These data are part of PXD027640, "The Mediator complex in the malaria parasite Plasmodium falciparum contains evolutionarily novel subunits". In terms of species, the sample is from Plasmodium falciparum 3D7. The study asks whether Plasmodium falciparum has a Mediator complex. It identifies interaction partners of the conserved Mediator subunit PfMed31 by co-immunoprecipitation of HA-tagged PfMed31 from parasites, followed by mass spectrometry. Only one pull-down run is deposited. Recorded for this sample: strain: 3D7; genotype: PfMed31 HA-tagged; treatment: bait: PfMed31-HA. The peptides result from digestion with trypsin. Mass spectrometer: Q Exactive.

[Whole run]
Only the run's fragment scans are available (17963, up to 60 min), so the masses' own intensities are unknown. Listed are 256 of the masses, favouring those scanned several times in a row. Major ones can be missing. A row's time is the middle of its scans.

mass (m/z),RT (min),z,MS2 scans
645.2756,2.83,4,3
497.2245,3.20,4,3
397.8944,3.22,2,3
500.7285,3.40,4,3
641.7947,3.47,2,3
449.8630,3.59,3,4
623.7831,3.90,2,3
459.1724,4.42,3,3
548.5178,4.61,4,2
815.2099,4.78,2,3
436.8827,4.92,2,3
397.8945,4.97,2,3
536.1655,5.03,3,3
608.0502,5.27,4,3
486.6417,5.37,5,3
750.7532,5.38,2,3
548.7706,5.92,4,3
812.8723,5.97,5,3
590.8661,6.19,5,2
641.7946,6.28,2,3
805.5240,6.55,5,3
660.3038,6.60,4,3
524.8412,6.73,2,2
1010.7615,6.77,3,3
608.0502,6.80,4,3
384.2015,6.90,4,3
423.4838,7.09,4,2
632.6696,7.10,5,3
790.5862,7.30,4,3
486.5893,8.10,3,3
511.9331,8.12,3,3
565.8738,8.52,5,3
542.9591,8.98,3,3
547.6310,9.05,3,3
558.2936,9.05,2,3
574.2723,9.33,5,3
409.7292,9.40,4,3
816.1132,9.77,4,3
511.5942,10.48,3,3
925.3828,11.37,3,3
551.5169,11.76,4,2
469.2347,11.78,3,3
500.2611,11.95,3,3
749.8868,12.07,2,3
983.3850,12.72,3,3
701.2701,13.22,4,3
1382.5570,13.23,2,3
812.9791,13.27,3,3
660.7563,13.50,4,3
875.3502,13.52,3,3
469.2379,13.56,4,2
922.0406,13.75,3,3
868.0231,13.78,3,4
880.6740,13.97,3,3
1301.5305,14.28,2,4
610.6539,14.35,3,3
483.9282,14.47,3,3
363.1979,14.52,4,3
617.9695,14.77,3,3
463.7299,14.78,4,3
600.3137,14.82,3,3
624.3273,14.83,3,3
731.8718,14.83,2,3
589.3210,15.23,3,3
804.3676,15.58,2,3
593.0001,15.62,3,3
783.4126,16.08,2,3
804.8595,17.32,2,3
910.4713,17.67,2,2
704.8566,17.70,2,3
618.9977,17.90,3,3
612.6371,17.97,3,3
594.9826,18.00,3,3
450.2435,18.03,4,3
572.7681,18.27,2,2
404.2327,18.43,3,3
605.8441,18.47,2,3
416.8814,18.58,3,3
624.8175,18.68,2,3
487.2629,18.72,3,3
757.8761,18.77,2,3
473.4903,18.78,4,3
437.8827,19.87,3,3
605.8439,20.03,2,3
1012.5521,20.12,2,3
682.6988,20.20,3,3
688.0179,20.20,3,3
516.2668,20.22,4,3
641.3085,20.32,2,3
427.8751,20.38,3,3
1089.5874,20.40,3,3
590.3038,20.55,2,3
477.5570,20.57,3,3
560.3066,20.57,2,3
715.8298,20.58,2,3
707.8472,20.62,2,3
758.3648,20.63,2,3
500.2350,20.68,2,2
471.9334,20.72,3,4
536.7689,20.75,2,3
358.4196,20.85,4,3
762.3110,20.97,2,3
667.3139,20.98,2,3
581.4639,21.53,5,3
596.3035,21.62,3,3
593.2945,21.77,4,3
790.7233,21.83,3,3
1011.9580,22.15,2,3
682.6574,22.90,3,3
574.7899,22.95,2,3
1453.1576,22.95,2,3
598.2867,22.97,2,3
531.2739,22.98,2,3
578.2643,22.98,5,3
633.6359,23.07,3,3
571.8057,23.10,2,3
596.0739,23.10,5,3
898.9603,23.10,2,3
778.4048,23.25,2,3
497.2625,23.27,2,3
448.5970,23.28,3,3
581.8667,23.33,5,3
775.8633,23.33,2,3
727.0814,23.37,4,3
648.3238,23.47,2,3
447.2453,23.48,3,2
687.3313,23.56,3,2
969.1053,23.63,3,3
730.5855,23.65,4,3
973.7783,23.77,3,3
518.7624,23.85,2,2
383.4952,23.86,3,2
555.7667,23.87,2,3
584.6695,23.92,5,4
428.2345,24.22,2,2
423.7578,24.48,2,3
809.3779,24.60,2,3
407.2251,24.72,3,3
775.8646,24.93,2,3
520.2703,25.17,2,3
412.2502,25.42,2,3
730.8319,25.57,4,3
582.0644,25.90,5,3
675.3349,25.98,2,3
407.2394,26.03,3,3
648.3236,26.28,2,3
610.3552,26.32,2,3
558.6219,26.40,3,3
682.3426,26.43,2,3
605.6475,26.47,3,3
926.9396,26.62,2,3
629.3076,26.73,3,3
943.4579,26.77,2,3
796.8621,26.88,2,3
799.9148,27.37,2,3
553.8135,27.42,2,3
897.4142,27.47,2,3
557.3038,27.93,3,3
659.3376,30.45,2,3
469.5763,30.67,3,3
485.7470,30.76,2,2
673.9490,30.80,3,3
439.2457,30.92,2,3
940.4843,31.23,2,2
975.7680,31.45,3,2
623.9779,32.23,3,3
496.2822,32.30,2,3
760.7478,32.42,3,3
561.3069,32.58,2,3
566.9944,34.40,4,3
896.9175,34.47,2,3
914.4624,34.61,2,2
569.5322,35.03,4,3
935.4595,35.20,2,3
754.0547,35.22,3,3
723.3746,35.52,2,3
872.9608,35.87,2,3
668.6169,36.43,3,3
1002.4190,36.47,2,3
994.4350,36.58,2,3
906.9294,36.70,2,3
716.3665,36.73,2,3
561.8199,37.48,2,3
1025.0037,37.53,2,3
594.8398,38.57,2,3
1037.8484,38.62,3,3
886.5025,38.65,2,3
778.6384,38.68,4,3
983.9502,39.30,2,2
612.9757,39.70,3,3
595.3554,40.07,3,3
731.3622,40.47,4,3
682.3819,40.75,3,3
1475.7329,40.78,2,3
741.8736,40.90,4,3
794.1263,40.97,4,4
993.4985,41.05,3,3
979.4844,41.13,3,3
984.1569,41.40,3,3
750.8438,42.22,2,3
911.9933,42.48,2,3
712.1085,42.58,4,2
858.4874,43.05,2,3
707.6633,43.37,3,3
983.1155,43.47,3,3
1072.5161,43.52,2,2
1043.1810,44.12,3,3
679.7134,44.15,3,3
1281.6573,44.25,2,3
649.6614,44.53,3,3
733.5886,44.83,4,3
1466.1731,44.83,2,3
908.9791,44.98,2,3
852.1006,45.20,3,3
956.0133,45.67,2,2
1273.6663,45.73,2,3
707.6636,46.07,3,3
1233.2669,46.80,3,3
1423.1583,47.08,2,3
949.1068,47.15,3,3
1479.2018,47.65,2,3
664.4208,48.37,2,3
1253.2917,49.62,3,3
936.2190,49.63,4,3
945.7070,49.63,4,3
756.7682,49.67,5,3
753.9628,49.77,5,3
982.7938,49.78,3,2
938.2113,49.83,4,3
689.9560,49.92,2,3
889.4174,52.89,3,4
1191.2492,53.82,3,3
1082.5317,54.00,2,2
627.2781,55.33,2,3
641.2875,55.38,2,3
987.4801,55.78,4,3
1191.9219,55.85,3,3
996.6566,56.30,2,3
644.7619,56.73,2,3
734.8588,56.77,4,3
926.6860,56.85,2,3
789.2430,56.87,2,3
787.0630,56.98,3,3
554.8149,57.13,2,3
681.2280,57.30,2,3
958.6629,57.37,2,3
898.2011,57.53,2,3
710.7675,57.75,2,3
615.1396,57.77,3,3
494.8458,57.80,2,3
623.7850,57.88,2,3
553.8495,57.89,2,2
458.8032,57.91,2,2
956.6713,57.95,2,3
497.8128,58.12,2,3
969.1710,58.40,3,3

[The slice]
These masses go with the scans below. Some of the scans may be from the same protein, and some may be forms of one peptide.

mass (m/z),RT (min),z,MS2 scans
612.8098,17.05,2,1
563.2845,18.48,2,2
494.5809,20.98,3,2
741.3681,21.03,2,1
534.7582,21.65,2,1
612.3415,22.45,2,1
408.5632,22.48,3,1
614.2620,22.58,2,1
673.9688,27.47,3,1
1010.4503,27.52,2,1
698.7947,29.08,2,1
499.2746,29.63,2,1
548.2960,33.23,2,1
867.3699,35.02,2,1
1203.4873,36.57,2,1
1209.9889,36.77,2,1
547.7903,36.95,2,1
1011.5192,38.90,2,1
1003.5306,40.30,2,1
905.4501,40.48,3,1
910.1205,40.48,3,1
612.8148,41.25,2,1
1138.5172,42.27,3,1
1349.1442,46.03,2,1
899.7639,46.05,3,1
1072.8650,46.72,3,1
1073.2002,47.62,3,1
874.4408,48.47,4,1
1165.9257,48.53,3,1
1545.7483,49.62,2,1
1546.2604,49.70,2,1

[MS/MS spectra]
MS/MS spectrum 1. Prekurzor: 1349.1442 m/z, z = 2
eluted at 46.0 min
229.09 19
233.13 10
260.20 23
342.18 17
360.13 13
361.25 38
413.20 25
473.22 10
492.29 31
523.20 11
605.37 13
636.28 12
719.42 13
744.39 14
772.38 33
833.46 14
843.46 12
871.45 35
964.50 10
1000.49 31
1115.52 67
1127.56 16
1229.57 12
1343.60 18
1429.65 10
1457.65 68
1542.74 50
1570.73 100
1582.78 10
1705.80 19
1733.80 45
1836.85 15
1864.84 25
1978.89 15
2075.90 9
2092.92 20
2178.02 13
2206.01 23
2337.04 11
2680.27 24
Peak identities: 260.20 (y2 +LK); 361.25 (y3 +T); 492.29 (y4 +M); 605.37 (y5 +L); 719.42 (y6 +N); 833.46 (y7 +N); 964.50 (y8 +M); 1127.56 (y9 +Y); 1582.78 (y13); 413.20 (b3 +C[+39.9949]IR); 772.38 (b6 +PYV); 871.45 (b7 +V); 1000.49 (b8 +E); 1115.52 (b9 +D); 1229.57 (b10 +N); 1343.60 (b11 +N); 1457.65 (b12 +N); 1570.73 (b13 +I); 1733.80 (b14 +Y); 1864.84 (b15 +M); 1978.89 (b16 +N); 2092.92 (b17 +N); 2206.01 (b18 +L); 2337.04 (b19 +M); 2075.90 (b17-NH3); 744.39 (a6); 843.46 (a7); 1429.65 (a12); 1542.74 (a13); 1705.80 (a14); 1836.85 (a15); 2178.02 (a18); 229.09 (int NN); 342.18 (int NNI); 360.13 (int MNN); 473.22 (int MNNL); 523.20 (int YMNN)
Assignment: C[+39.9949]IRPYVVEDNNNIYMNNLMTLK (fair, 70%)
Source protein: Ribosome biogenesis protein TSR1, putative (PF3D7_1451900, Q8IKV7), if the peptide is right

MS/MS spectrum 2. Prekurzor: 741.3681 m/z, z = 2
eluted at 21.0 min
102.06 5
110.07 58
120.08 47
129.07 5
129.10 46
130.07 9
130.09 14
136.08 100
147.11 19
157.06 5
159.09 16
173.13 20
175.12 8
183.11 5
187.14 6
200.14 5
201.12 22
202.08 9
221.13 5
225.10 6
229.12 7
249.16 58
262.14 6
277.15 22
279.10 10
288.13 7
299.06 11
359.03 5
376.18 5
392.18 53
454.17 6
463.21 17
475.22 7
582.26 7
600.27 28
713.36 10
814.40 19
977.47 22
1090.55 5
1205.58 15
Peak identities: no ion series assigned
Assignment: unknown

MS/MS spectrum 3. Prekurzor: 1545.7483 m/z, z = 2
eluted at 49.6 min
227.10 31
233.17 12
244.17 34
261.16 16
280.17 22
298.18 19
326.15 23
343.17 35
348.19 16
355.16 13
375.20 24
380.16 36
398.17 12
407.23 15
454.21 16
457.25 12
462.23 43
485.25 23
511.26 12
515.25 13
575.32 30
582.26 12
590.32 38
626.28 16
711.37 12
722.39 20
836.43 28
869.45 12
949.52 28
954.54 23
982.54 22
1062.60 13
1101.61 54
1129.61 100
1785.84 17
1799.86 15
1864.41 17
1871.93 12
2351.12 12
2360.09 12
Peak identities: 261.16 (y2 +NK); 375.20 (y3 +N); 462.23 (y4 +S); 575.32 (y5 +L); 722.39 (y6 +F); 949.52 (y8 +LN); 1062.60 (y9 +I); 2351.12 (y20); 398.17 (b3 +YSF); 511.26 (b4 +L); 836.43 (b7 +LN[+0.9840]P); 380.16 (b3-H2O); 326.15 (int PNN); 348.19 (int SFL); 454.21 (int PNNQ); 582.26 (int PNNQQ)
Assignment: YSFLLN[+0.9840]PNNQQTSENEFILNFLSNNK selected as M+1 (tentative, 45%); alternatively YSFLLNPNNQQTSENEFILNFLSNNK selected as M+2 (speculative, 10%); alternatively YSFLLNPNNQQTSEN[+0.9840]EFILNFLSNNK selected as M+1 (speculative, 10%); alternatively YSFLLNPNN[+0.9840]QQTSENEFILNFLSNNK selected as M+1 (speculative, 10%)
A deamidated peptide is hard to tell from a heavier isotope of the unmodified one.
Source protein: Ribosome biogenesis protein TSR1, putative (PF3D7_1451900, Q8IKV7), if the peptide is right

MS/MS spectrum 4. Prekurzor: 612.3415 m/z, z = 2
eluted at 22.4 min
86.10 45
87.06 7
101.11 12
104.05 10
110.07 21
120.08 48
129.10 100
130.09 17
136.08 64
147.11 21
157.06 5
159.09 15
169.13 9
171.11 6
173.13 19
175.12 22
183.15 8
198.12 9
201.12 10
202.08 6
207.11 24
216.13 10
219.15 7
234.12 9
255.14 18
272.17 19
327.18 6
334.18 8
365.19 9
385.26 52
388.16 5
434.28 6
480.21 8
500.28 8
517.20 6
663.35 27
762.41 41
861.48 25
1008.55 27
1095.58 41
Peak identities: 175.12 (y1 +R); 272.17 (y2 +P); 385.26 (y3 +I); 500.28 (y4 +D); 663.35 (y5 +Y); 762.41 (y6 +V); 861.48 (y7 +V); 1008.55 (y8 +F); 1095.58 (y9 +S); 216.13 (b2 +KS); 255.14 (y2-NH3); 198.12 (b2-H2O); 101.11 (a1); 334.18 (int SFV); 86.10 (immonium L/I); 120.08 (immonium F); 136.08 (immonium Y)
Assignment: KSFVVYDIPR (firm, 99%)
Source protein: Ribosome biogenesis protein TSR1, putative (PF3D7_1451900, Q8IKV7)

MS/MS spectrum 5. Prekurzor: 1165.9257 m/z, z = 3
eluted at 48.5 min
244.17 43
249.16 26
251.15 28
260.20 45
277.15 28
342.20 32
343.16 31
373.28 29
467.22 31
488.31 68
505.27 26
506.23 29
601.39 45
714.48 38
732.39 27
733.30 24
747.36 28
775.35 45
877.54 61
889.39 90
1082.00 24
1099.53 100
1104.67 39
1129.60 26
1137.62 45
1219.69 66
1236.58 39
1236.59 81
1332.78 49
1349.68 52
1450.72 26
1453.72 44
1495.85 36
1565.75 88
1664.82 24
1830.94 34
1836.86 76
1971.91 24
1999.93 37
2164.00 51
Peak identities: 260.20 (y2 +LK); 373.28 (y3 +I); 488.31 (y4 +D); 601.39 (y5 +I); 714.48 (y6 +L); 877.54 (y7 +Y); 1104.67 (y9 +NI); 1219.69 (y10 +D); 1332.78 (y11 +I); 1495.85 (y12 +Y); 1830.94 (y15 +GDY); 775.35 (b7); 889.39 (b8 +N); 1099.53 (b10 +PI); 1236.59 (b11 +H); 1349.68 (b12 +I); 1450.72 (b13 +T); 1565.75 (b14 +D); 1664.82 (b15 +V); 1836.86 (b17 +GD); 1999.93 (b18 +Y); 1082.00 (b19^2 +Y); 747.36 (a7); 249.16 (int YI-CO); 251.15 (int IH); 277.15 (int YI); 342.20 (int LID); 343.16 (int IDN); 467.22 (int HITD); 505.27 (int YLID); 506.23 (int YIDN)
Assignment: GVGFNYHNPIHITDVGDYYIDNIYLIDILK selected as M+1 (firm, 99%)
Source protein: Ribosome biogenesis protein TSR1, putative (PF3D7_1451900, Q8IKV7)

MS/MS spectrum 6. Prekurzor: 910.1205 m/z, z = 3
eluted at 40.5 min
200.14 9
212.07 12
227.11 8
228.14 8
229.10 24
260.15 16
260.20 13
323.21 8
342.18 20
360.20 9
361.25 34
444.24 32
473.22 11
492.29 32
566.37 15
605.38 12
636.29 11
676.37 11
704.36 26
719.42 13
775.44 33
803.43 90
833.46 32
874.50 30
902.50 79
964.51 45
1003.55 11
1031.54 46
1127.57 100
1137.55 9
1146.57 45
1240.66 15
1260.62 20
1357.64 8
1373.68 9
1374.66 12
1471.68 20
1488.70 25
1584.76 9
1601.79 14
Peak identities: 260.20 (y2 +LK); 361.25 (y3 +T); 492.29 (y4 +M); 605.38 (y5 +L); 719.42 (y6 +N); 833.46 (y7 +N); 964.51 (y8 +M); 1127.57 (y9 +Y); 1240.66 (y10 +I); 444.24 (b3 +C[+71.0371]IR); 704.36 (b5 +PY); 803.43 (b6 +V); 902.50 (b7 +V); 1031.54 (b8 +E); 1146.57 (b9 +D); 1260.62 (b10 +N); 1374.66 (b11 +N); 1488.70 (b12 +N); 1601.79 (b13 +I); 1357.64 (b11-NH3); 1471.68 (b12-NH3); 1584.76 (b13-NH3); 260.15 (a2); 676.37 (a5); 775.44 (a6); 874.50 (a7); 1003.55 (a8); 200.14 (int NI-CO); 228.14 (int NI); 229.10 (int NN); 342.18 (int NNI); 360.20 (int PYV); 473.22 (int MNNL)
Assignment: C[+71.0371]IRPYVVEDNNNIYMNNLMTLK (tentative, 40%)
Source protein: Ribosome biogenesis protein TSR1, putative (PF3D7_1451900, Q8IKV7), if the peptide is right

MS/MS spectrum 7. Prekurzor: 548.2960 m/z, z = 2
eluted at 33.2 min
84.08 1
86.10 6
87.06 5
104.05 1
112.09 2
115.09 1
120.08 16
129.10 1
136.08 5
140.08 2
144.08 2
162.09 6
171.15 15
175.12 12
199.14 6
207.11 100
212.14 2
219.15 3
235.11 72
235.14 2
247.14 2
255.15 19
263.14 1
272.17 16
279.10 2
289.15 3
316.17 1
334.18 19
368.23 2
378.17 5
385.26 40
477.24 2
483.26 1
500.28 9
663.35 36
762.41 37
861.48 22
Compared with scan 4, this peptide measures about 128.09 Da lighter. The peaks in common include that scan's y1, y2, y3, y4, y5, y6 and y7.
Peak identities: 175.12 (y1 +R); 272.17 (y2 +P); 385.26 (y3 +I); 500.28 (y4 +D); 663.35 (y5 +Y); 762.41 (y6 +V); 861.48 (y7 +V); 235.11 (b2 +SF); 334.18 (b3 +V); 255.15 (y2-NH3); 368.23 (y3-NH3); 483.26 (y4-NH3); 316.17 (b3-H2O); 207.11 (a2); 171.15 (int VV-CO); 199.14 (int VV); 219.15 (int FV-CO); 235.14 (int VY-CO); 247.14 (int FV); 263.14 (int VY); 279.10 (int YD); 378.17 (int VYD); 477.24 (int VVYD); 86.10 (immonium L/I); 112.09 (immonium R-NH3); 120.08 (immonium F); 136.08 (immonium Y)
Assignment: SFVVYDIPR (firm, 99%)
Source protein: Ribosome biogenesis protein TSR1, putative (PF3D7_1451900, Q8IKV7)

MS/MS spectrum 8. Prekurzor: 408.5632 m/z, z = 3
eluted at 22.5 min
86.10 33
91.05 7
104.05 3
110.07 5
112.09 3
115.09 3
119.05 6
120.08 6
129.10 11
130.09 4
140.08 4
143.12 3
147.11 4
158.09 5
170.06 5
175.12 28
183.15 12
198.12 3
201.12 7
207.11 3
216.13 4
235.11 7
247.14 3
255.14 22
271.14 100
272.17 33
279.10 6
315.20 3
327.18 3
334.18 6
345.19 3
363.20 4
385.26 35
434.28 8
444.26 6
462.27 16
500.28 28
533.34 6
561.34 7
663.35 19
The same neutral mass as scan 4, at another charge and at about the same time. The peaks in common include that scan's b2, y1, y2, y3, y4 and y5.
Peak identities: 175.12 (y1 +R); 272.17 (y2 +P); 385.26 (y3 +I); 500.28 (y4 +D); 663.35 (y5 +Y); 216.13 (b2 +KS); 363.20 (b3 +F); 462.27 (b4 +V); 561.34 (b5 +V); 158.09 (y1-NH3); 255.14 (y2-NH3); 198.12 (b2-H2O); 345.19 (b3-H2O); 444.26 (b4-H2O); 434.28 (a4); 533.34 (a5); 207.11 (int SF-CO); 235.11 (int SF); 247.14 (int FV); 279.10 (int YD); 334.18 (int SFV); 86.10 (immonium L/I); 112.09 (immonium R-NH3); 120.08 (immonium F)
Assignment: KSFVVYDIPR (firm, 99%)
Source protein: Ribosome biogenesis protein TSR1, putative (PF3D7_1451900, Q8IKV7)

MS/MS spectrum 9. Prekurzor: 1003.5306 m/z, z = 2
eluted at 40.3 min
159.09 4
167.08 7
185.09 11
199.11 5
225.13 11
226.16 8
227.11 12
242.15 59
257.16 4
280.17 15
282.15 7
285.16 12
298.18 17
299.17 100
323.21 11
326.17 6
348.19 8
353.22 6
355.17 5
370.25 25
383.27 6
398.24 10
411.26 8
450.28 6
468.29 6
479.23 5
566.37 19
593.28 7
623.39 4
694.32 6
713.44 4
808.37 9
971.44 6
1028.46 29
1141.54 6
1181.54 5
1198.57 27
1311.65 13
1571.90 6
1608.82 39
Peak identities: 348.19 (y3 +SNK); 479.23 (y4 +M); 593.28 (y5 +N); 694.32 (y6 +T); 808.37 (y7 +N); 971.44 (y8 +Y); 1028.46 (y9 +G); 1141.54 (y10 +I); 1198.57 (y11 +G); 1311.65 (y12 +I); 1608.82 (y15 +PSI); 242.15 (b2 +IQ); 299.17 (b3 +G); 398.24 (b4 +V); 1181.54 (y11-NH3); 225.13 (b2-NH3); 282.15 (b3-NH3); 370.25 (a4); 167.08 (int PS-H2O); 185.09 (int PS); 280.17 (int PSI-H2O); 285.16 (int QGV); 298.18 (int PSI); 411.26 (int PSII); 468.29 (int PSIIG)
Assignment: IQGVPSIIGIGYNTNMSNK (good, 90%)
Source protein: Ribosome biogenesis protein TSR1, putative (PF3D7_1451900, Q8IKV7)

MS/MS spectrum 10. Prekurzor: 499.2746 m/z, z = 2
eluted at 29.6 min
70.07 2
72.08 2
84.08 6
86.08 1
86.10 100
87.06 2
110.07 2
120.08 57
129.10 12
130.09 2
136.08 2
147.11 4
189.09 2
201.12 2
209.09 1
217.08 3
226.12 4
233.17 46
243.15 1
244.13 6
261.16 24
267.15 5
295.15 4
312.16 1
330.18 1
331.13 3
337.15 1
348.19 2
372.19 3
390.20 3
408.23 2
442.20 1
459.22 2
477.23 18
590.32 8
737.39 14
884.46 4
Peak identities: 147.11 (y1 +K); 390.20 (y3 +EN); 477.23 (y4 +S); 590.32 (y5 +I); 884.46 (y7 +FF); 261.16 (b2 +IF); 408.23 (b3 +F); 737.39 (b6 +ISE); 129.10 (y1-H2O); 130.09 (y1-NH3); 243.15 (y2-H2O); 244.13 (y2-NH3); 372.19 (y3-H2O); 459.22 (y4-H2O); 233.17 (a2); 189.09 (int SE-CO); 201.12 (int IS); 217.08 (int SE); 267.15 (int FF-CO); 295.15 (int FF); 330.18 (int FIS-H2O); 331.13 (int SEN); 348.19 (int FIS); 84.08 (immonium K-NH3); 86.10 (immonium L/I); 87.06 (immonium N); 120.08 (immonium F)
Assignment: IFFISENK (good, 90%)
Source protein: Ribosome biogenesis protein TSR1, putative (PF3D7_1451900, Q8IKV7)

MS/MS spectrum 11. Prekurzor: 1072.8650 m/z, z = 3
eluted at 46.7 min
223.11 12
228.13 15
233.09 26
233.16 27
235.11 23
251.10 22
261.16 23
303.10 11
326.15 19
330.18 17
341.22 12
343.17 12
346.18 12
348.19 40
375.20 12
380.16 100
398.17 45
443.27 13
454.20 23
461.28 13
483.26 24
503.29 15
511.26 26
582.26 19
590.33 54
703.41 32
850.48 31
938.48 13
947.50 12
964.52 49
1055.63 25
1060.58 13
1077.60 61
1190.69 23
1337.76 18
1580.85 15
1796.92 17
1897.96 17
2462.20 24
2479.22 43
Peak identities: 503.29 (y4); 590.33 (y5 +S); 703.41 (y6 +L); 850.48 (y7 +F); 964.52 (y8 +N); 1077.60 (y9 +L); 1190.69 (y10 +I); 1337.76 (y11 +F); 1580.85 (y13 +NE); 1796.92 (y15 +SE); 1897.96 (y16 +T); 2479.22 (y21); 251.10 (b2 +YS); 398.17 (b3 +F); 511.26 (b4 +L); 947.50 (y8-NH3); 1060.58 (y9-NH3); 2462.20 (y21-NH3); 233.09 (b2-H2O); 380.16 (b3-H2O); 223.11 (a2); 483.26 (a4); 228.13 (int LN); 233.16 (int FL-CO); 235.11 (int SF); 261.16 (int FL); 326.15 (int NPN); 330.18 (int SFL-H2O); 341.22 (int LLN); 348.19 (int SFL); 375.20 (int LNF); 454.20 (int PNNQ); 461.28 (int SFLL); 582.26 (int PNNQQ)
Assignment: YSFLLNPNNQQTSENEFILNFLSNNKK (firm, 99%)
Source protein: Ribosome biogenesis protein TSR1, putative (PF3D7_1451900, Q8IKV7)

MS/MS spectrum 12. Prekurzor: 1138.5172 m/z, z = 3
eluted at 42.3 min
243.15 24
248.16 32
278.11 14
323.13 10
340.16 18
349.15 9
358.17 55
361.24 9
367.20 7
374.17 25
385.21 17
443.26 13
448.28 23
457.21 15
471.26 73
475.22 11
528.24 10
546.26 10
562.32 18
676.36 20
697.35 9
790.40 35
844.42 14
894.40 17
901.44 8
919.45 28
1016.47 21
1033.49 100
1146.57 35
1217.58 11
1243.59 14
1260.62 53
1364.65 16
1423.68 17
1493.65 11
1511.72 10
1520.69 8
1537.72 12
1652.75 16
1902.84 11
Peak identities: 248.16 (y2 +TK); 361.24 (y3 +I); 448.28 (y4 +S); 562.32 (y5 +N); 676.36 (y6 +N); 790.40 (y7 +N); 919.45 (y8 +E); 1033.49 (y9 +N); 1146.57 (y10 +I); 1260.62 (y11 +N); 1423.68 (y12 +Y); 1537.72 (y13 +N); 1652.75 (y14 +D); 1902.84 (y16 +SY); 243.15 (b2 +NK); 358.17 (b3 +D); 471.26 (b4 +I); 697.35 (b6 +PE); 844.42 (b7 +F); 1217.58 (b11); 1364.65 (b12 +F); 1511.72 (b13 +F); 901.44 (y8-H2O); 1016.47 (y9-NH3); 1243.59 (y11-NH3); 1520.69 (y13-NH3); 340.16 (b3-H2O); 443.26 (a4); 278.11 (int NY); 349.15 (int SNF); 374.17 (int PEF); 475.22 (int PEFT); 546.26 (int PEFTA)
Assignment: NKDIPEFTASNFFSYDNYNINENNNSITK (firm, 99%)
Source protein: Ribosome biogenesis protein TSR1, putative (PF3D7_1451900, Q8IKV7)

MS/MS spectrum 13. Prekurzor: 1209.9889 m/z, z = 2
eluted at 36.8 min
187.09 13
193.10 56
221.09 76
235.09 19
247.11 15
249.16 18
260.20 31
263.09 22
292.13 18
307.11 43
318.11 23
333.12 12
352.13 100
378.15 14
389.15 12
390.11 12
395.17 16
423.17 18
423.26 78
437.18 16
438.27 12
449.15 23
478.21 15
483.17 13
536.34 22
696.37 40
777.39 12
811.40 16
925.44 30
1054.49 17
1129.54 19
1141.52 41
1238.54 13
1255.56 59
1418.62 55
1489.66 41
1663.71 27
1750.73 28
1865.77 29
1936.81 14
Peak identities: 260.20 (y2 +IK); 423.26 (y3 +Y); 536.34 (y4 +I); 696.37 (y5 +C[+57.0215]); 811.40 (y6 +D); 925.44 (y7 +N); 1054.49 (y8 +E); 1141.52 (y9 +S); 1255.56 (y10 +N); 1418.62 (y11 +Y); 1489.66 (y12 +A); 1663.71 (y13 +C[+71.0371]); 1750.73 (y14 +S); 1865.77 (y15 +D); 1936.81 (y16 +A); 221.09 (b2 +GY); 352.13 (b3 +M); 483.17 (b4 +M); 1238.54 (y10-NH3); 193.10 (a2); 235.09 (int MM-CO); 263.09 (int MM); 318.11 (int MAD); 333.12 (int SC[+71.0371]A); 389.15 (int DC[+57.0215]I); 390.11 (int NDC[+57.0215]); 437.18 (int C[+57.0215]IY); 449.15 (int MMAD)
Assignment: GYMMADSC[+71.0371]AYNSENDC[+57.0215]IYIK (good, 90%)
Source protein: Ribosome biogenesis protein TSR1, putative (PF3D7_1451900, Q8IKV7)

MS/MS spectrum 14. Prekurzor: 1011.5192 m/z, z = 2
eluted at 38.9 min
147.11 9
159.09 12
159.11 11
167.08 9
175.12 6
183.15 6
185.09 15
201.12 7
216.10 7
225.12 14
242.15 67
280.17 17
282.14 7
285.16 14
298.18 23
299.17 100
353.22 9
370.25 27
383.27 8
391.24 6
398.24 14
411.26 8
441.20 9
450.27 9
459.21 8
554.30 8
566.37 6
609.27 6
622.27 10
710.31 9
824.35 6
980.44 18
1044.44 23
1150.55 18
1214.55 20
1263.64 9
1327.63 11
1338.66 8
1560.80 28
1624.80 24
Against scan 9, the neutral mass is about 15.98 Da heavier. Recurring here: scan 9's b2, b3 and b4. Moved by the same mass: scan 9's y5 to 609.27, y6 to 710.31, y7 to 824.35, y9 to 1044.44, y11 to 1214.55.
Peak identities: 147.11 (y1 +K); 609.27 (y5); 710.31 (y6 +T); 824.35 (y7 +N); 1044.44 (y9 +GY); 1214.55 (y11 +GI); 1327.63 (y12 +I); 1624.80 (y15 +PSI); 242.15 (b2 +IQ); 299.17 (b3 +G); 398.24 (b4 +V); 980.44 (y9-CH4SO); 1150.55 (y11-CH4SO); 1263.64 (y12-CH4SO); 1560.80 (y15-CH4SO); 225.12 (b2-NH3); 282.14 (b3-NH3); 370.25 (a4); 167.08 (int PS-H2O); 185.09 (int PS); 201.12 (int SI); 216.10 (int NT); 280.17 (int PSI-H2O); 285.16 (int QGV); 298.18 (int PSI); 411.26 (int PSII)
Assignment: IQGVPSIIGIGYNTNM[+15.9949]SNK (firm, 99%)
Source protein: Ribosome biogenesis protein TSR1, putative (PF3D7_1451900, Q8IKV7)

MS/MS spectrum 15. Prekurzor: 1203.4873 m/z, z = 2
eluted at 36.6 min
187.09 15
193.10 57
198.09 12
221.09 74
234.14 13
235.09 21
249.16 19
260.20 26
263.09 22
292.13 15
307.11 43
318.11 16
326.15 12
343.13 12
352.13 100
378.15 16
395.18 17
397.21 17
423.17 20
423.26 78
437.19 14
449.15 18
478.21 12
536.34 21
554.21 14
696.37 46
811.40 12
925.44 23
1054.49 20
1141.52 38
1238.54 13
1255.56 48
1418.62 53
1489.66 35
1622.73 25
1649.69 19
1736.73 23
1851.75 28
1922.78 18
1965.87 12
Peak identities: 260.20 (y2 +IK); 423.26 (y3 +Y); 536.34 (y4 +I); 696.37 (y5 +C[+57.0215]); 811.40 (y6 +D); 925.44 (y7 +N); 1054.49 (y8 +E); 1141.52 (y9 +S); 1255.56 (y10 +N); 1418.62 (y11 +Y); 1489.66 (y12 +A); 1649.69 (y13 +C[+57.0215]); 1736.73 (y14 +S); 1851.75 (y15 +D); 1922.78 (y16 +A); 221.09 (b2 +GY); 352.13 (b3 +M); 554.21 (b5 +MA); 1238.54 (y10-NH3); 193.10 (a2); 235.09 (int MM-CO); 263.09 (int MM); 318.11 (int MAD); 437.19 (int C[+57.0215]IY); 449.15 (int MMAD)
Assignment: GYMMADSC[+57.0215]AYNSENDC[+57.0215]IYIK selected as M+1 (firm, 99%)
Source protein: Ribosome biogenesis protein TSR1, putative (PF3D7_1451900, Q8IKV7)

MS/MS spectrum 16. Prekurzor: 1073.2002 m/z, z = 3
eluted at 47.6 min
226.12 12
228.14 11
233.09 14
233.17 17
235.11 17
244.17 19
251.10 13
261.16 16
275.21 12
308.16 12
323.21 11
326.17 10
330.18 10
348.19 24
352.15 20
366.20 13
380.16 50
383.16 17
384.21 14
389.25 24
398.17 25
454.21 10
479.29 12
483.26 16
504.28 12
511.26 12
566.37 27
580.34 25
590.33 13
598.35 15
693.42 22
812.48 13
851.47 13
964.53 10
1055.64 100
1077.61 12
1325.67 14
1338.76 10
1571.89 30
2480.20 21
Peak identities: 275.21 (y2 +KK); 389.25 (y3 +N); 590.33 (y5 +SN); 964.53 (y8 +NFL); 1077.61 (y9 +L); 2480.20 (y21); 251.10 (b2 +YS); 398.17 (b3 +F); 511.26 (b4 +L); 233.09 (b2-H2O); 380.16 (b3-H2O); 483.26 (a4); 330.18 (int SFL-H2O); 348.19 (int SFL); 454.21 (int PNNQ)
Assignment: YSFLLNPNNQQTSEN[+0.9840]EFILNFLSNNKK (speculative, 15%); alternatively YSFLLNPN[+0.9840]NQQTSENEFILNFLSNNKK (speculative, 15%); alternatively YSFLLNPNN[+0.9840]QQTSENEFILNFLSNNKK (speculative, 15%); alternatively YSFLLNPNNQQTSENEFILNFLSN[+0.9840]NKK (speculative, 10%)
Localization is not certain.
Source protein: Ribosome biogenesis protein TSR1, putative (PF3D7_1451900, Q8IKV7), if the peptide is right

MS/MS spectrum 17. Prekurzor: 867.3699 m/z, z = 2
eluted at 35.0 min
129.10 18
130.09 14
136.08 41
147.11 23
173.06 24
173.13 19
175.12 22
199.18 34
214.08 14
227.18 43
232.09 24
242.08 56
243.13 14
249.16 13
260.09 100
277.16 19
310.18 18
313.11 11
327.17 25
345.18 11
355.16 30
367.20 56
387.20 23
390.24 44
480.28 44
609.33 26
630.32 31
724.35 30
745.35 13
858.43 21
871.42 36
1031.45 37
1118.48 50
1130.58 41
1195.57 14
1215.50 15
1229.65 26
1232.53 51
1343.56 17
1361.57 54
Peak identities: 147.11 (y1 +K); 310.18 (y2 +Y); 367.20 (y3 +G); 480.28 (y4 +L); 609.33 (y5 +E); 724.35 (y6 +D); 871.42 (y7 +F); 1031.45 (y8 +C[+57.0215]); 1118.48 (y9 +S); 1232.53 (y10 +N); 1361.57 (y11 +E); 173.06 (b2 +DG); 260.09 (b3 +S); 129.10 (y1-H2O); 130.09 (y1-NH3); 1215.50 (y10-NH3); 1343.56 (y11-H2O); 242.08 (b3-H2O); 355.16 (b4-H2O); 232.09 (a3); 243.13 (int IE); 136.08 (immonium Y)
Assignment: DGSIENSC[+57.0215]FDELGYK (firm, 99%)
Source protein: Ribosome biogenesis protein TSR1, putative (PF3D7_1451900, Q8IKV7)

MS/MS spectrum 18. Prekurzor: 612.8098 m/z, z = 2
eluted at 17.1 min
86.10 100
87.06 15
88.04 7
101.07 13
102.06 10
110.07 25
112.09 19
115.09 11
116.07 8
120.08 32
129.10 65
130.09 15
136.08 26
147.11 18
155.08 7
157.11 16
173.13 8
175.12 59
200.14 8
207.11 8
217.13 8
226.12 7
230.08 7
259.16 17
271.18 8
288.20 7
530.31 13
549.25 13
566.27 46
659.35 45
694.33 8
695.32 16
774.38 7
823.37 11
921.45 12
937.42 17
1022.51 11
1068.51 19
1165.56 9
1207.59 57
Peak identities: 175.12 (y1 +R); 288.20 (y2 +L); 530.31 (y4 +QN); 659.35 (y5 +E); 774.38 (y6 +D); 921.45 (y7 +F); 1068.51 (y8 +F); 566.27 (b4); 695.32 (b5 +E); 823.37 (b6 +Q); 937.42 (b7 +N); 157.11 (y1-H2O); 271.18 (y2-NH3); 549.25 (b4-NH3); 86.10 (immonium L/I); 87.06 (immonium N); 88.04 (immonium D); 101.07 (immonium Q); 102.06 (immonium E); 112.09 (immonium R-NH3); 120.08 (immonium F)
Assignment: RFFDEQNLR (firm, 99%)
Source protein: Ribosome biogenesis protein TSR1, putative (PF3D7_1451900, Q8IKV7)

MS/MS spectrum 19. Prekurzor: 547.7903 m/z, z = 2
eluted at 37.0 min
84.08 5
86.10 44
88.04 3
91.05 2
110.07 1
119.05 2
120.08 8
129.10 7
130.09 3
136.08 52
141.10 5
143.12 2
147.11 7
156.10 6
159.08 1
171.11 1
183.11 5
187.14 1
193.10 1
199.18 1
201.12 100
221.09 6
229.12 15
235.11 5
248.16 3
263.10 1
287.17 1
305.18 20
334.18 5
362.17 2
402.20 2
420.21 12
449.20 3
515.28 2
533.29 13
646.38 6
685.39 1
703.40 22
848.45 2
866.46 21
Peak identities: 147.11 (y1 +K); 248.16 (y2 +T); 305.18 (y3 +G); 420.21 (y4 +D); 533.29 (y5 +I); 646.38 (y6 +I); 703.40 (y7 +G); 866.46 (y8 +Y); 229.12 (b2 +DI); 449.20 (b4 +YG); 129.10 (y1-H2O); 130.09 (y1-NH3); 287.17 (y3-H2O); 402.20 (y4-H2O); 515.28 (y5-H2O); 685.39 (y7-H2O); 848.45 (y8-H2O); 88.04 (a1); 201.12 (a2); 143.12 (int GI-CO); 159.08 (int GT); 171.11 (int GI); 193.10 (int YG-CO); 221.09 (int YG); 334.18 (int IYG); 84.08 (immonium K-NH3); 86.10 (immonium L/I); 136.08 (immonium Y)
Assignment: DIYGIIDGTK (firm, 99%)
Source protein: Ribosome biogenesis protein TSR1, putative (PF3D7_1451900, Q8IKV7)

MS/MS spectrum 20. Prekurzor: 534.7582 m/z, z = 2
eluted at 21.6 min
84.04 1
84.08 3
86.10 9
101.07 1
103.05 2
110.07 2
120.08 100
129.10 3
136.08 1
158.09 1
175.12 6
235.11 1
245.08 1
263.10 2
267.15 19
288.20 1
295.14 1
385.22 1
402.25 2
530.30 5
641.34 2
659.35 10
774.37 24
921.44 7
Against scan 18, the neutral mass is about 156.10 Da lighter. The peaks in common include that scan's y1, y2, y4, y5, y6 and y7.
Peak identities: 175.12 (y1 +R); 288.20 (y2 +L); 402.25 (y3 +N); 530.30 (y4 +Q); 659.35 (y5 +E); 774.37 (y6 +D); 921.44 (y7 +F); 295.14 (b2 +FF); 158.09 (y1-NH3); 385.22 (y3-NH3); 641.34 (y5-H2O); 267.15 (a2); 235.11 (int FD-CO); 245.08 (int DE); 263.10 (int FD); 84.04 (immonium E-H2O); 86.10 (immonium L/I); 101.07 (immonium Q); 120.08 (immonium F)
Assignment: FFDEQNLR (firm, 99%)
Source protein: Ribosome biogenesis protein TSR1, putative (PF3D7_1451900, Q8IKV7)

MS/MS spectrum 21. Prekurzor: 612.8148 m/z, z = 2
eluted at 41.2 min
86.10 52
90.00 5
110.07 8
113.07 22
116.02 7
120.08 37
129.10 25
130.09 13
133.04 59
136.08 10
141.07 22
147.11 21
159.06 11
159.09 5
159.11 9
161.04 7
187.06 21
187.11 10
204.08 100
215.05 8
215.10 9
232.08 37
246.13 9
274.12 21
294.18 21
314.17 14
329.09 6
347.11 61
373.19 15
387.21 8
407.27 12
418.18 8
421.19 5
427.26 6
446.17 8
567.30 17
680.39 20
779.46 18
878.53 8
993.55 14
Peak identities: 147.11 (y1 +K); 294.18 (y2 +F); 407.27 (y3 +L); 567.30 (y4 +C[+57.0215]); 680.39 (y5 +L); 779.46 (y6 +V); 878.53 (y7 +V); 993.55 (y8 +D); 232.08 (b2 +C[+57.0215]A); 347.11 (b3 +D); 446.17 (b4 +V); 129.10 (y1-H2O); 130.09 (y1-NH3); 329.09 (b3-H2O); 133.04 (a1); 204.08 (a2); 418.18 (a4); 187.11 (int DV-CO); 215.10 (int DV); 246.13 (int LC[+57.0215]-CO); 274.12 (int LC[+57.0215]); 314.17 (int DVV); 373.19 (int VLC[+57.0215]); 387.21 (int LC[+57.0215]L); 421.19 (int C[+57.0215]LF); 427.26 (int DVVL); 86.10 (immonium L/I); 120.08 (immonium F)
Assignment: C[+57.0215]ADVVLC[+57.0215]LFK (good, 90%)
Source protein: Ribosome biogenesis protein TSR1, putative (PF3D7_1451900, Q8IKV7)

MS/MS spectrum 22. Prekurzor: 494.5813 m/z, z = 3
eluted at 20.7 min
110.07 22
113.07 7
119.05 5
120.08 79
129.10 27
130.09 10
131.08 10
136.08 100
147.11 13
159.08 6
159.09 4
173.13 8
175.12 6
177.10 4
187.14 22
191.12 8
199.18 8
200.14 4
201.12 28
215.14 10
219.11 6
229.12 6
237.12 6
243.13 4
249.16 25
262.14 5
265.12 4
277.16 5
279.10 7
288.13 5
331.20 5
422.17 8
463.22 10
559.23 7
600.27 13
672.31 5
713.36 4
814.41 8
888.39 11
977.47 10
Peak identities: no ion series assigned
Assignment: unknown

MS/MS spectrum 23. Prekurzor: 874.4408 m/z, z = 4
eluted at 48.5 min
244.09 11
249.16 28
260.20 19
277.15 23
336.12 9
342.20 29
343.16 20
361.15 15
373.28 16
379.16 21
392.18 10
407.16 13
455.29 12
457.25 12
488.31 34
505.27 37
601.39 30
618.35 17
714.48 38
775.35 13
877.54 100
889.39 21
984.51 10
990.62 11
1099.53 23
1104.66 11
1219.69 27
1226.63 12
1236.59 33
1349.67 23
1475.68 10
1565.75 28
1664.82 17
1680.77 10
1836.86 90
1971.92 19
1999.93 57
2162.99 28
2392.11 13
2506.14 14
Peak identities: 260.20 (y2 +LK); 373.28 (y3 +I); 488.31 (y4 +D); 601.39 (y5 +I); 714.48 (y6 +L); 877.54 (y7 +Y); 990.62 (y8 +I); 1104.66 (y9 +N); 1219.69 (y10 +D); 775.35 (b7); 889.39 (b8 +N); 1099.53 (b10 +PI); 1236.59 (b11 +H); 1349.67 (b12 +I); 1565.75 (b14 +TD); 1664.82 (b15 +V); 1836.86 (b17 +GD); 1999.93 (b18 +Y); 2162.99 (b19 +Y); 1971.92 (a18); 249.16 (int YI-CO); 277.15 (int YI); 336.12 (int GDY); 342.20 (int LID); 343.16 (int IDN); 392.18 (int YID); 455.29 (int LIDI); 505.27 (int YLID)
Assignment: GVGFNYHNPIHITDVGDYYIDNIYLIDILK (good, 90%)
Source protein: Ribosome biogenesis protein TSR1, putative (PF3D7_1451900, Q8IKV7)

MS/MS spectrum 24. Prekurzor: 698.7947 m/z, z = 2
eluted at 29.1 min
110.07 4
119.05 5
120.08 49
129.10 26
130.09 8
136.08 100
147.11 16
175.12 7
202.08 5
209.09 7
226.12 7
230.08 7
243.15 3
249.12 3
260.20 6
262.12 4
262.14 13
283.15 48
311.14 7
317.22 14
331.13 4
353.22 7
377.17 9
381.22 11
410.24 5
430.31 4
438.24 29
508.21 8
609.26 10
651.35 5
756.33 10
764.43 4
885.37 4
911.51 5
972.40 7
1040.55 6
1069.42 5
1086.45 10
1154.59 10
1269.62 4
Peak identities: 147.11 (y1 +K); 262.14 (y2 +D); 377.17 (y3 +D); 508.21 (y4 +M); 609.26 (y5 +T); 756.33 (y6 +F); 885.37 (y7 +E); 972.40 (y8 +S); 1086.45 (y9 +N); 311.14 (b2 +YF); 129.10 (y1-H2O); 130.09 (y1-NH3); 1069.42 (y9-NH3); 283.15 (a2); 202.08 (int NS); 249.12 (int FT); 262.12 (int FN); 331.13 (int NSE); 120.08 (immonium F); 136.08 (immonium Y)
Assignment: YFNSEFTMDDK (good, 90%)
Source protein: Ribosome biogenesis protein TSR1, putative (PF3D7_1451900, Q8IKV7)

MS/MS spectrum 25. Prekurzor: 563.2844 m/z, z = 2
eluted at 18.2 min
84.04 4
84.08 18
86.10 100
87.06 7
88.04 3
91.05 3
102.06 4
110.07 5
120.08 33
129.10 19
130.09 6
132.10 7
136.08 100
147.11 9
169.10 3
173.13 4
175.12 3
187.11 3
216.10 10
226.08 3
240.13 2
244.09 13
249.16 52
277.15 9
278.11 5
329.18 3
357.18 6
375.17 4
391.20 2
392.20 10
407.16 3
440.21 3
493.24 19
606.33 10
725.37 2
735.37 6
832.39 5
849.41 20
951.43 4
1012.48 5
Peak identities: 147.11 (y1 +K); 392.20 (y3 +NM); 493.24 (y4 +T); 606.33 (y5 +I); 735.37 (y6 +E); 849.41 (y7 +N); 1012.48 (y8 +Y); 277.15 (b2 +LY); 391.20 (b3 +N); 129.10 (y1-H2O); 130.09 (y1-NH3); 375.17 (y3-NH3); 832.39 (y7-NH3); 249.16 (a2); 216.10 (int TN); 226.08 (int NE-H2O); 244.09 (int NE); 278.11 (int YN); 329.18 (int ITN); 357.18 (int NEI); 407.16 (int YNE); 84.04 (immonium E-H2O); 84.08 (immonium K-NH3); 86.10 (immonium L/I); 87.06 (immonium N); 102.06 (immonium E); 136.08 (immonium Y)
Assignment: LYNEITNMK (firm, 99%)
Source protein: Ribosome biogenesis protein TSR1, putative (PF3D7_1451900, Q8IKV7)

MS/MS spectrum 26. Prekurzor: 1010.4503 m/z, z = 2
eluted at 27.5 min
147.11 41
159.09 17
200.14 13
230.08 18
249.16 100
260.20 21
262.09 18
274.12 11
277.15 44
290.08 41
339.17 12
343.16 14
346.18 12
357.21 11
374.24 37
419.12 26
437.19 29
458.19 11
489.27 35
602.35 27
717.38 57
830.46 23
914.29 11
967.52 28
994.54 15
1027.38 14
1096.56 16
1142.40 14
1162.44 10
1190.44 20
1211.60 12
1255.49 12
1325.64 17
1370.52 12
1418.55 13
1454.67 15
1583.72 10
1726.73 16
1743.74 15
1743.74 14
Peak identities: 147.11 (y1 +K); 260.20 (y2 +I); 374.24 (y3 +N); 489.27 (y4 +D); 602.35 (y5 +I); 717.38 (y6 +D); 830.46 (y7 +I); 967.52 (y8 +H); 1096.56 (y9 +E); 1325.64 (y11 +ND); 1454.67 (y12 +E); 1583.72 (y13 +E); 1743.74 (y14 +C[+57.0215]); 277.15 (b2 +YL); 437.19 (b3 +C[+57.0215]); 1190.44 (b9); 1418.55 (b11 +ID); 357.21 (y3-NH3); 1726.73 (y14-NH3); 249.16 (a2); 1162.44 (a9); 230.08 (int ND); 262.09 (int C[+57.0215]E-CO); 274.12 (int LC[+57.0215]); 290.08 (int C[+57.0215]E); 343.16 (int IDN); 419.12 (int C[+57.0215]EE); 458.19 (int DIDN)
Assignment: YLC[+57.0215]EENDEHIDIDNIK (firm, 99%)
Source protein: Ribosome biogenesis protein TSR1, putative (PF3D7_1451900, Q8IKV7)

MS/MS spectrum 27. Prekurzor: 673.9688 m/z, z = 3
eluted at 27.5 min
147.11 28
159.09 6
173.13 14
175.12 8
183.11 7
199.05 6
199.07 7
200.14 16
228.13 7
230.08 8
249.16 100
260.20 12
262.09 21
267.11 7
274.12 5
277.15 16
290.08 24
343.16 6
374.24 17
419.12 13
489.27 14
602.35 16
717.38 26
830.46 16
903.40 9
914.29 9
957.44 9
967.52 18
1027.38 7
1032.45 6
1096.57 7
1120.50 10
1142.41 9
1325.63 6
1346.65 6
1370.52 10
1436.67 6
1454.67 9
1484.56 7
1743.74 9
Same neutral mass as scan 26, in a different charge state and at about the same time. Recurring here: that scan's y5, y6, y7, y8, y9, y11, y12 and y14.
Peak identities: 147.11 (y1 +K); 260.20 (y2 +I); 374.24 (y3 +N); 489.27 (y4 +D); 602.35 (y5 +I); 717.38 (y6 +D); 830.46 (y7 +I); 967.52 (y8 +H); 1096.57 (y9 +E); 1325.63 (y11 +ND); 1454.67 (y12 +E); 1743.74 (y14 +C[+57.0215]E); 277.15 (b2 +YL); 1436.67 (y12-H2O); 249.16 (a2); 200.14 (int NI-CO); 228.13 (int NI); 230.08 (int ND); 262.09 (int C[+57.0215]E-CO); 267.11 (int EH); 274.12 (int LC[+57.0215]); 290.08 (int C[+57.0215]E); 343.16 (int IDN); 419.12 (int C[+57.0215]EE)
Assignment: YLC[+57.0215]EENDEHIDIDNIK (firm, 99%)
Source protein: Ribosome biogenesis protein TSR1, putative (PF3D7_1451900, Q8IKV7)

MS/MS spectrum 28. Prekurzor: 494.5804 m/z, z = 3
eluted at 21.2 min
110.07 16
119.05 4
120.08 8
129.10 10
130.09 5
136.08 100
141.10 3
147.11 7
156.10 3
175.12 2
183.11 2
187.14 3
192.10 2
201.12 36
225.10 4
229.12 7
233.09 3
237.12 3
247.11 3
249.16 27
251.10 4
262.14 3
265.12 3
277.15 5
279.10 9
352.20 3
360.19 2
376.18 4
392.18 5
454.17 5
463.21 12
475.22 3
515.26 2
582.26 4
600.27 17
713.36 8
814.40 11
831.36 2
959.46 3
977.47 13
Peak identities: no ion series assigned
Assignment: unassigned

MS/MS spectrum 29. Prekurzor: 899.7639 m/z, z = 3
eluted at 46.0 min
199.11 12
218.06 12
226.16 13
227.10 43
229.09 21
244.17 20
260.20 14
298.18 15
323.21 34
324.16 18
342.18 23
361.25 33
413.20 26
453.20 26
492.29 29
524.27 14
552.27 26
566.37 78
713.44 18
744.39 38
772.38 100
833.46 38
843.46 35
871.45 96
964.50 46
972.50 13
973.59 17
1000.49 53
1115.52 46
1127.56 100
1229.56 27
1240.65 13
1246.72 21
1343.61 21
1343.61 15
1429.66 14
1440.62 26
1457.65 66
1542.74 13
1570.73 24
Peak identities: 260.20 (y2 +LK); 361.25 (y3 +T); 492.29 (y4 +M); 833.46 (y7 +NNL); 964.50 (y8 +M); 1127.56 (y9 +Y); 1240.65 (y10 +I); 413.20 (b3 +C[+39.9949]IR); 772.38 (b6 +PYV); 871.45 (b7 +V); 1000.49 (b8 +E); 1115.52 (b9 +D); 1229.56 (b10 +N); 1343.61 (b11 +N); 1457.65 (b12 +N); 1570.73 (b13 +I); 1440.62 (b12-NH3); 744.39 (a6); 843.46 (a7); 972.50 (a8); 1429.66 (a12); 1542.74 (a13); 229.09 (int NN); 342.18 (int NNI)
Assignment: C[+39.9949]IRPYVVEDNNNIYMNNLMTLK (fair, 70%)
Source protein: Ribosome biogenesis protein TSR1, putative (PF3D7_1451900, Q8IKV7), if the peptide is right

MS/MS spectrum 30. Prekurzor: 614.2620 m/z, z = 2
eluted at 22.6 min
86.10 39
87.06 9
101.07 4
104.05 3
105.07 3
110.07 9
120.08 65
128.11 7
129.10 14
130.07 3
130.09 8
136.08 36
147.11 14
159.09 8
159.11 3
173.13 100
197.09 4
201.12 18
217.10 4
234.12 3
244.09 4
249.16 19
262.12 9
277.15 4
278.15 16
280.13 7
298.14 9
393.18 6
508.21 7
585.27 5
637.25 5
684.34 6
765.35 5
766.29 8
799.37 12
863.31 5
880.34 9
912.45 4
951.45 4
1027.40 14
Peak identities: 147.11 (y1 +K); 278.15 (y2 +M); 393.18 (y3 +D); 508.21 (y4 +D); 637.25 (y5 +E); 766.29 (y6 +E); 880.34 (y7 +N); 1027.40 (y8 +F); 201.12 (b2 +SI); 129.10 (y1-H2O); 130.09 (y1-NH3); 863.31 (y7-NH3); 173.13 (a2); 234.12 (int FN-CO); 244.09 (int NE); 262.12 (int FN); 86.10 (immonium L/I); 87.06 (immonium N); 104.05 (immonium M); 120.08 (immonium F)
Assignment: SIFNEEDDMK (firm, 99%)
Source protein: Ribosome biogenesis protein TSR1, putative (PF3D7_1451900, Q8IKV7)

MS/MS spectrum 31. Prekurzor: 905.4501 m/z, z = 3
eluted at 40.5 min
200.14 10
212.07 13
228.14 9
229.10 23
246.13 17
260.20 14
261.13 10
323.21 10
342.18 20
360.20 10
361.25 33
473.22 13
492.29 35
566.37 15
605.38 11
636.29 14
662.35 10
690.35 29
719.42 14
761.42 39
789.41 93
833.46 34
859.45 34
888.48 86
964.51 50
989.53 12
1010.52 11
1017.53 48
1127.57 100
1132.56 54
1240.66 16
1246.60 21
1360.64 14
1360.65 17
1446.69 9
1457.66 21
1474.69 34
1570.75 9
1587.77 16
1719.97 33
Peak identities: 260.20 (y2 +LK); 361.25 (y3 +T); 492.29 (y4 +M); 605.38 (y5 +L); 719.42 (y6 +N); 833.46 (y7 +N); 964.51 (y8 +M); 1127.57 (y9 +Y); 1240.66 (y10 +I); 690.35 (b5); 789.41 (b6 +V); 888.48 (b7 +V); 1017.53 (b8 +E); 1132.56 (b9 +D); 1246.60 (b10 +N); 1360.64 (b11 +N); 1474.69 (b12 +N); 1587.77 (b13 +I); 1457.66 (b12-NH3); 1570.75 (b13-NH3); 246.13 (a2); 662.35 (a5); 761.42 (a6); 989.53 (a8); 1446.69 (a12); 200.14 (int NI-CO); 228.14 (int NI); 229.10 (int NN); 261.13 (int PY); 342.18 (int NNI); 360.20 (int PYV); 473.22 (int MNNL)
Assignment: C[+57.0215]IRPYVVEDNNNIYMNNLMTLK (good, 90%)
Source protein: Ribosome biogenesis protein TSR1, putative (PF3D7_1451900, Q8IKV7)

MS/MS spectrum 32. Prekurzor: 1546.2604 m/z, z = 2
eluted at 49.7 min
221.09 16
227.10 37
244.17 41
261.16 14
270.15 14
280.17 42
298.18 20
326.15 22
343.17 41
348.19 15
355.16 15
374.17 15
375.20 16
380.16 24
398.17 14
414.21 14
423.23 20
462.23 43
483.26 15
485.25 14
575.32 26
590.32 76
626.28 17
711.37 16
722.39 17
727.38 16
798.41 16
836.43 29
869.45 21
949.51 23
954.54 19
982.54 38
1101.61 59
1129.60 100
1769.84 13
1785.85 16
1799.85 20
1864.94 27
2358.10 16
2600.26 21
Peak identities: 261.16 (y2 +NK); 375.20 (y3 +N); 462.23 (y4 +S); 575.32 (y5 +L); 722.39 (y6 +F); 836.43 (y7 +N); 949.51 (y8 +L); 398.17 (b3 +YSF); 380.16 (b3-H2O); 326.15 (int NPN); 348.19 (int SFL)
Assignment: YSFLLNPNNQQTSENEFILNFLSNNK selected as M+3 (good, 85%)
Source protein: Ribosome biogenesis protein TSR1, putative (PF3D7_1451900, Q8IKV7)

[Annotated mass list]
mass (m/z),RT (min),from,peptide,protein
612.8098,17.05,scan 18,RFFDEQNLR,"Ribosome biogenesis protein TSR1, putative (Q8IKV7)"
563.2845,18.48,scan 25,LYNEITNMK,"Ribosome biogenesis protein TSR1, putative (Q8IKV7)"
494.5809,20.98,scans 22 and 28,unknown,-
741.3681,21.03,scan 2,unknown,-
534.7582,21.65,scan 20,FFDEQNLR,"Ribosome biogenesis protein TSR1, putative (Q8IKV7)"
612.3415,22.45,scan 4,KSFVVYDIPR,"Ribosome biogenesis protein TSR1, putative (Q8IKV7)"
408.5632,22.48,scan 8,KSFVVYDIPR,"Ribosome biogenesis protein TSR1, putative (Q8IKV7)"
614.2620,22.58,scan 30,SIFNEEDDMK,"Ribosome biogenesis protein TSR1, putative (Q8IKV7)"
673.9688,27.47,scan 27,YLC[+57.0215]EENDEHIDIDNIK,"Ribosome biogenesis protein TSR1, putative (Q8IKV7)"
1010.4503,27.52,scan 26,YLC[+57.0215]EENDEHIDIDNIK,"Ribosome biogenesis protein TSR1, putative (Q8IKV7)"
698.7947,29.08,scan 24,YFNSEFTMDDK,"Ribosome biogenesis protein TSR1, putative (Q8IKV7)"
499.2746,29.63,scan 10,IFFISENK,"Ribosome biogenesis protein TSR1, putative (Q8IKV7)"
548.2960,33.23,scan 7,SFVVYDIPR,"Ribosome biogenesis protein TSR1, putative (Q8IKV7)"
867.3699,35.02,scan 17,DGSIENSC[+57.0215]FDELGYK,"Ribosome biogenesis protein TSR1, putative (Q8IKV7)"
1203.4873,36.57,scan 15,GYMMADSC[+57.0215]AYNSENDC[+57.0215]IYIK selected as M+1,"Ribosome biogenesis protein TSR1, putative (Q8IKV7)"
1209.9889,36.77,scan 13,GYMMADSC[+71.0371]AYNSENDC[+57.0215]IYIK,"Ribosome biogenesis protein TSR1, putative (Q8IKV7)"
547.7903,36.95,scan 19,DIYGIIDGTK,"Ribosome biogenesis protein TSR1, putative (Q8IKV7)"
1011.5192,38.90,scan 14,IQGVPSIIGIGYNTNM[+15.9949]SNK,"Ribosome biogenesis protein TSR1, putative (Q8IKV7)"
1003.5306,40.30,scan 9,IQGVPSIIGIGYNTNMSNK,"Ribosome biogenesis protein TSR1, putative (Q8IKV7)"
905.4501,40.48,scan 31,C[+57.0215]IRPYVVEDNNNIYMNNLMTLK,"Ribosome biogenesis protein TSR1, putative (Q8IKV7)"
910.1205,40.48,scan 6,C[+71.0371]IRPYVVEDNNNIYMNNLMTLK (only a guess),"Ribosome biogenesis protein TSR1, putative (Q8IKV7), if the peptide is right"
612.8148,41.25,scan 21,C[+57.0215]ADVVLC[+57.0215]LFK,"Ribosome biogenesis protein TSR1, putative (Q8IKV7)"
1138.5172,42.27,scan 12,NKDIPEFTASNFFSYDNYNINENNNSITK,"Ribosome biogenesis protein TSR1, putative (Q8IKV7)"
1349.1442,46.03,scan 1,C[+39.9949]IRPYVVEDNNNIYMNNLMTLK (uncertain),"Ribosome biogenesis protein TSR1, putative (Q8IKV7), if the peptide is right"
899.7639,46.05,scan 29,C[+39.9949]IRPYVVEDNNNIYMNNLMTLK (uncertain),"Ribosome biogenesis protein TSR1, putative (Q8IKV7), if the peptide is right"
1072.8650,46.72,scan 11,YSFLLNPNNQQTSENEFILNFLSNNKK,"Ribosome biogenesis protein TSR1, putative (Q8IKV7)"
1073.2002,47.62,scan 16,YSFLLNPNNQQTSEN[+0.9840]EFILNFLSNNKK (only a guess),"Ribosome biogenesis protein TSR1, putative (Q8IKV7), if the peptide is right"
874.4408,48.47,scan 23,GVGFNYHNPIHITDVGDYYIDNIYLIDILK,"Ribosome biogenesis protein TSR1, putative (Q8IKV7)"
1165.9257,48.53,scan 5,GVGFNYHNPIHITDVGDYYIDNIYLIDILK selected as M+1,"Ribosome biogenesis protein TSR1, putative (Q8IKV7)"
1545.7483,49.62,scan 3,YSFLLN[+0.9840]PNNQQTSENEFILNFLSNNK selected as M+1 (only a guess),"Ribosome biogenesis protein TSR1, putative (Q8IKV7), if the peptide is right"
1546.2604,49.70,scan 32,YSFLLNPNNQQTSENEFILNFLSNNK selected as M+3,"Ribosome biogenesis protein TSR1, putative (Q8IKV7)"

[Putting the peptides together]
- Scans 4, 5, 7, 8, 9, 10, 11, 12, 13, 14, 15, 17, 18, 19, 20, 21, 23, 24, 25, 26, 27, 30, 31 and 32: 19 peptides of Ribosome biogenesis protein TSR1, putative (PF3D7_1451900, Q8IKV7). These scans cover residues 101-116, 134-178, 185-203, 212-230, 237-245, 256-275, 280-309, 312-347 and 367-427 of its 1029 residues. Scans 1, 3, 6, 16 and 29 may belong here too.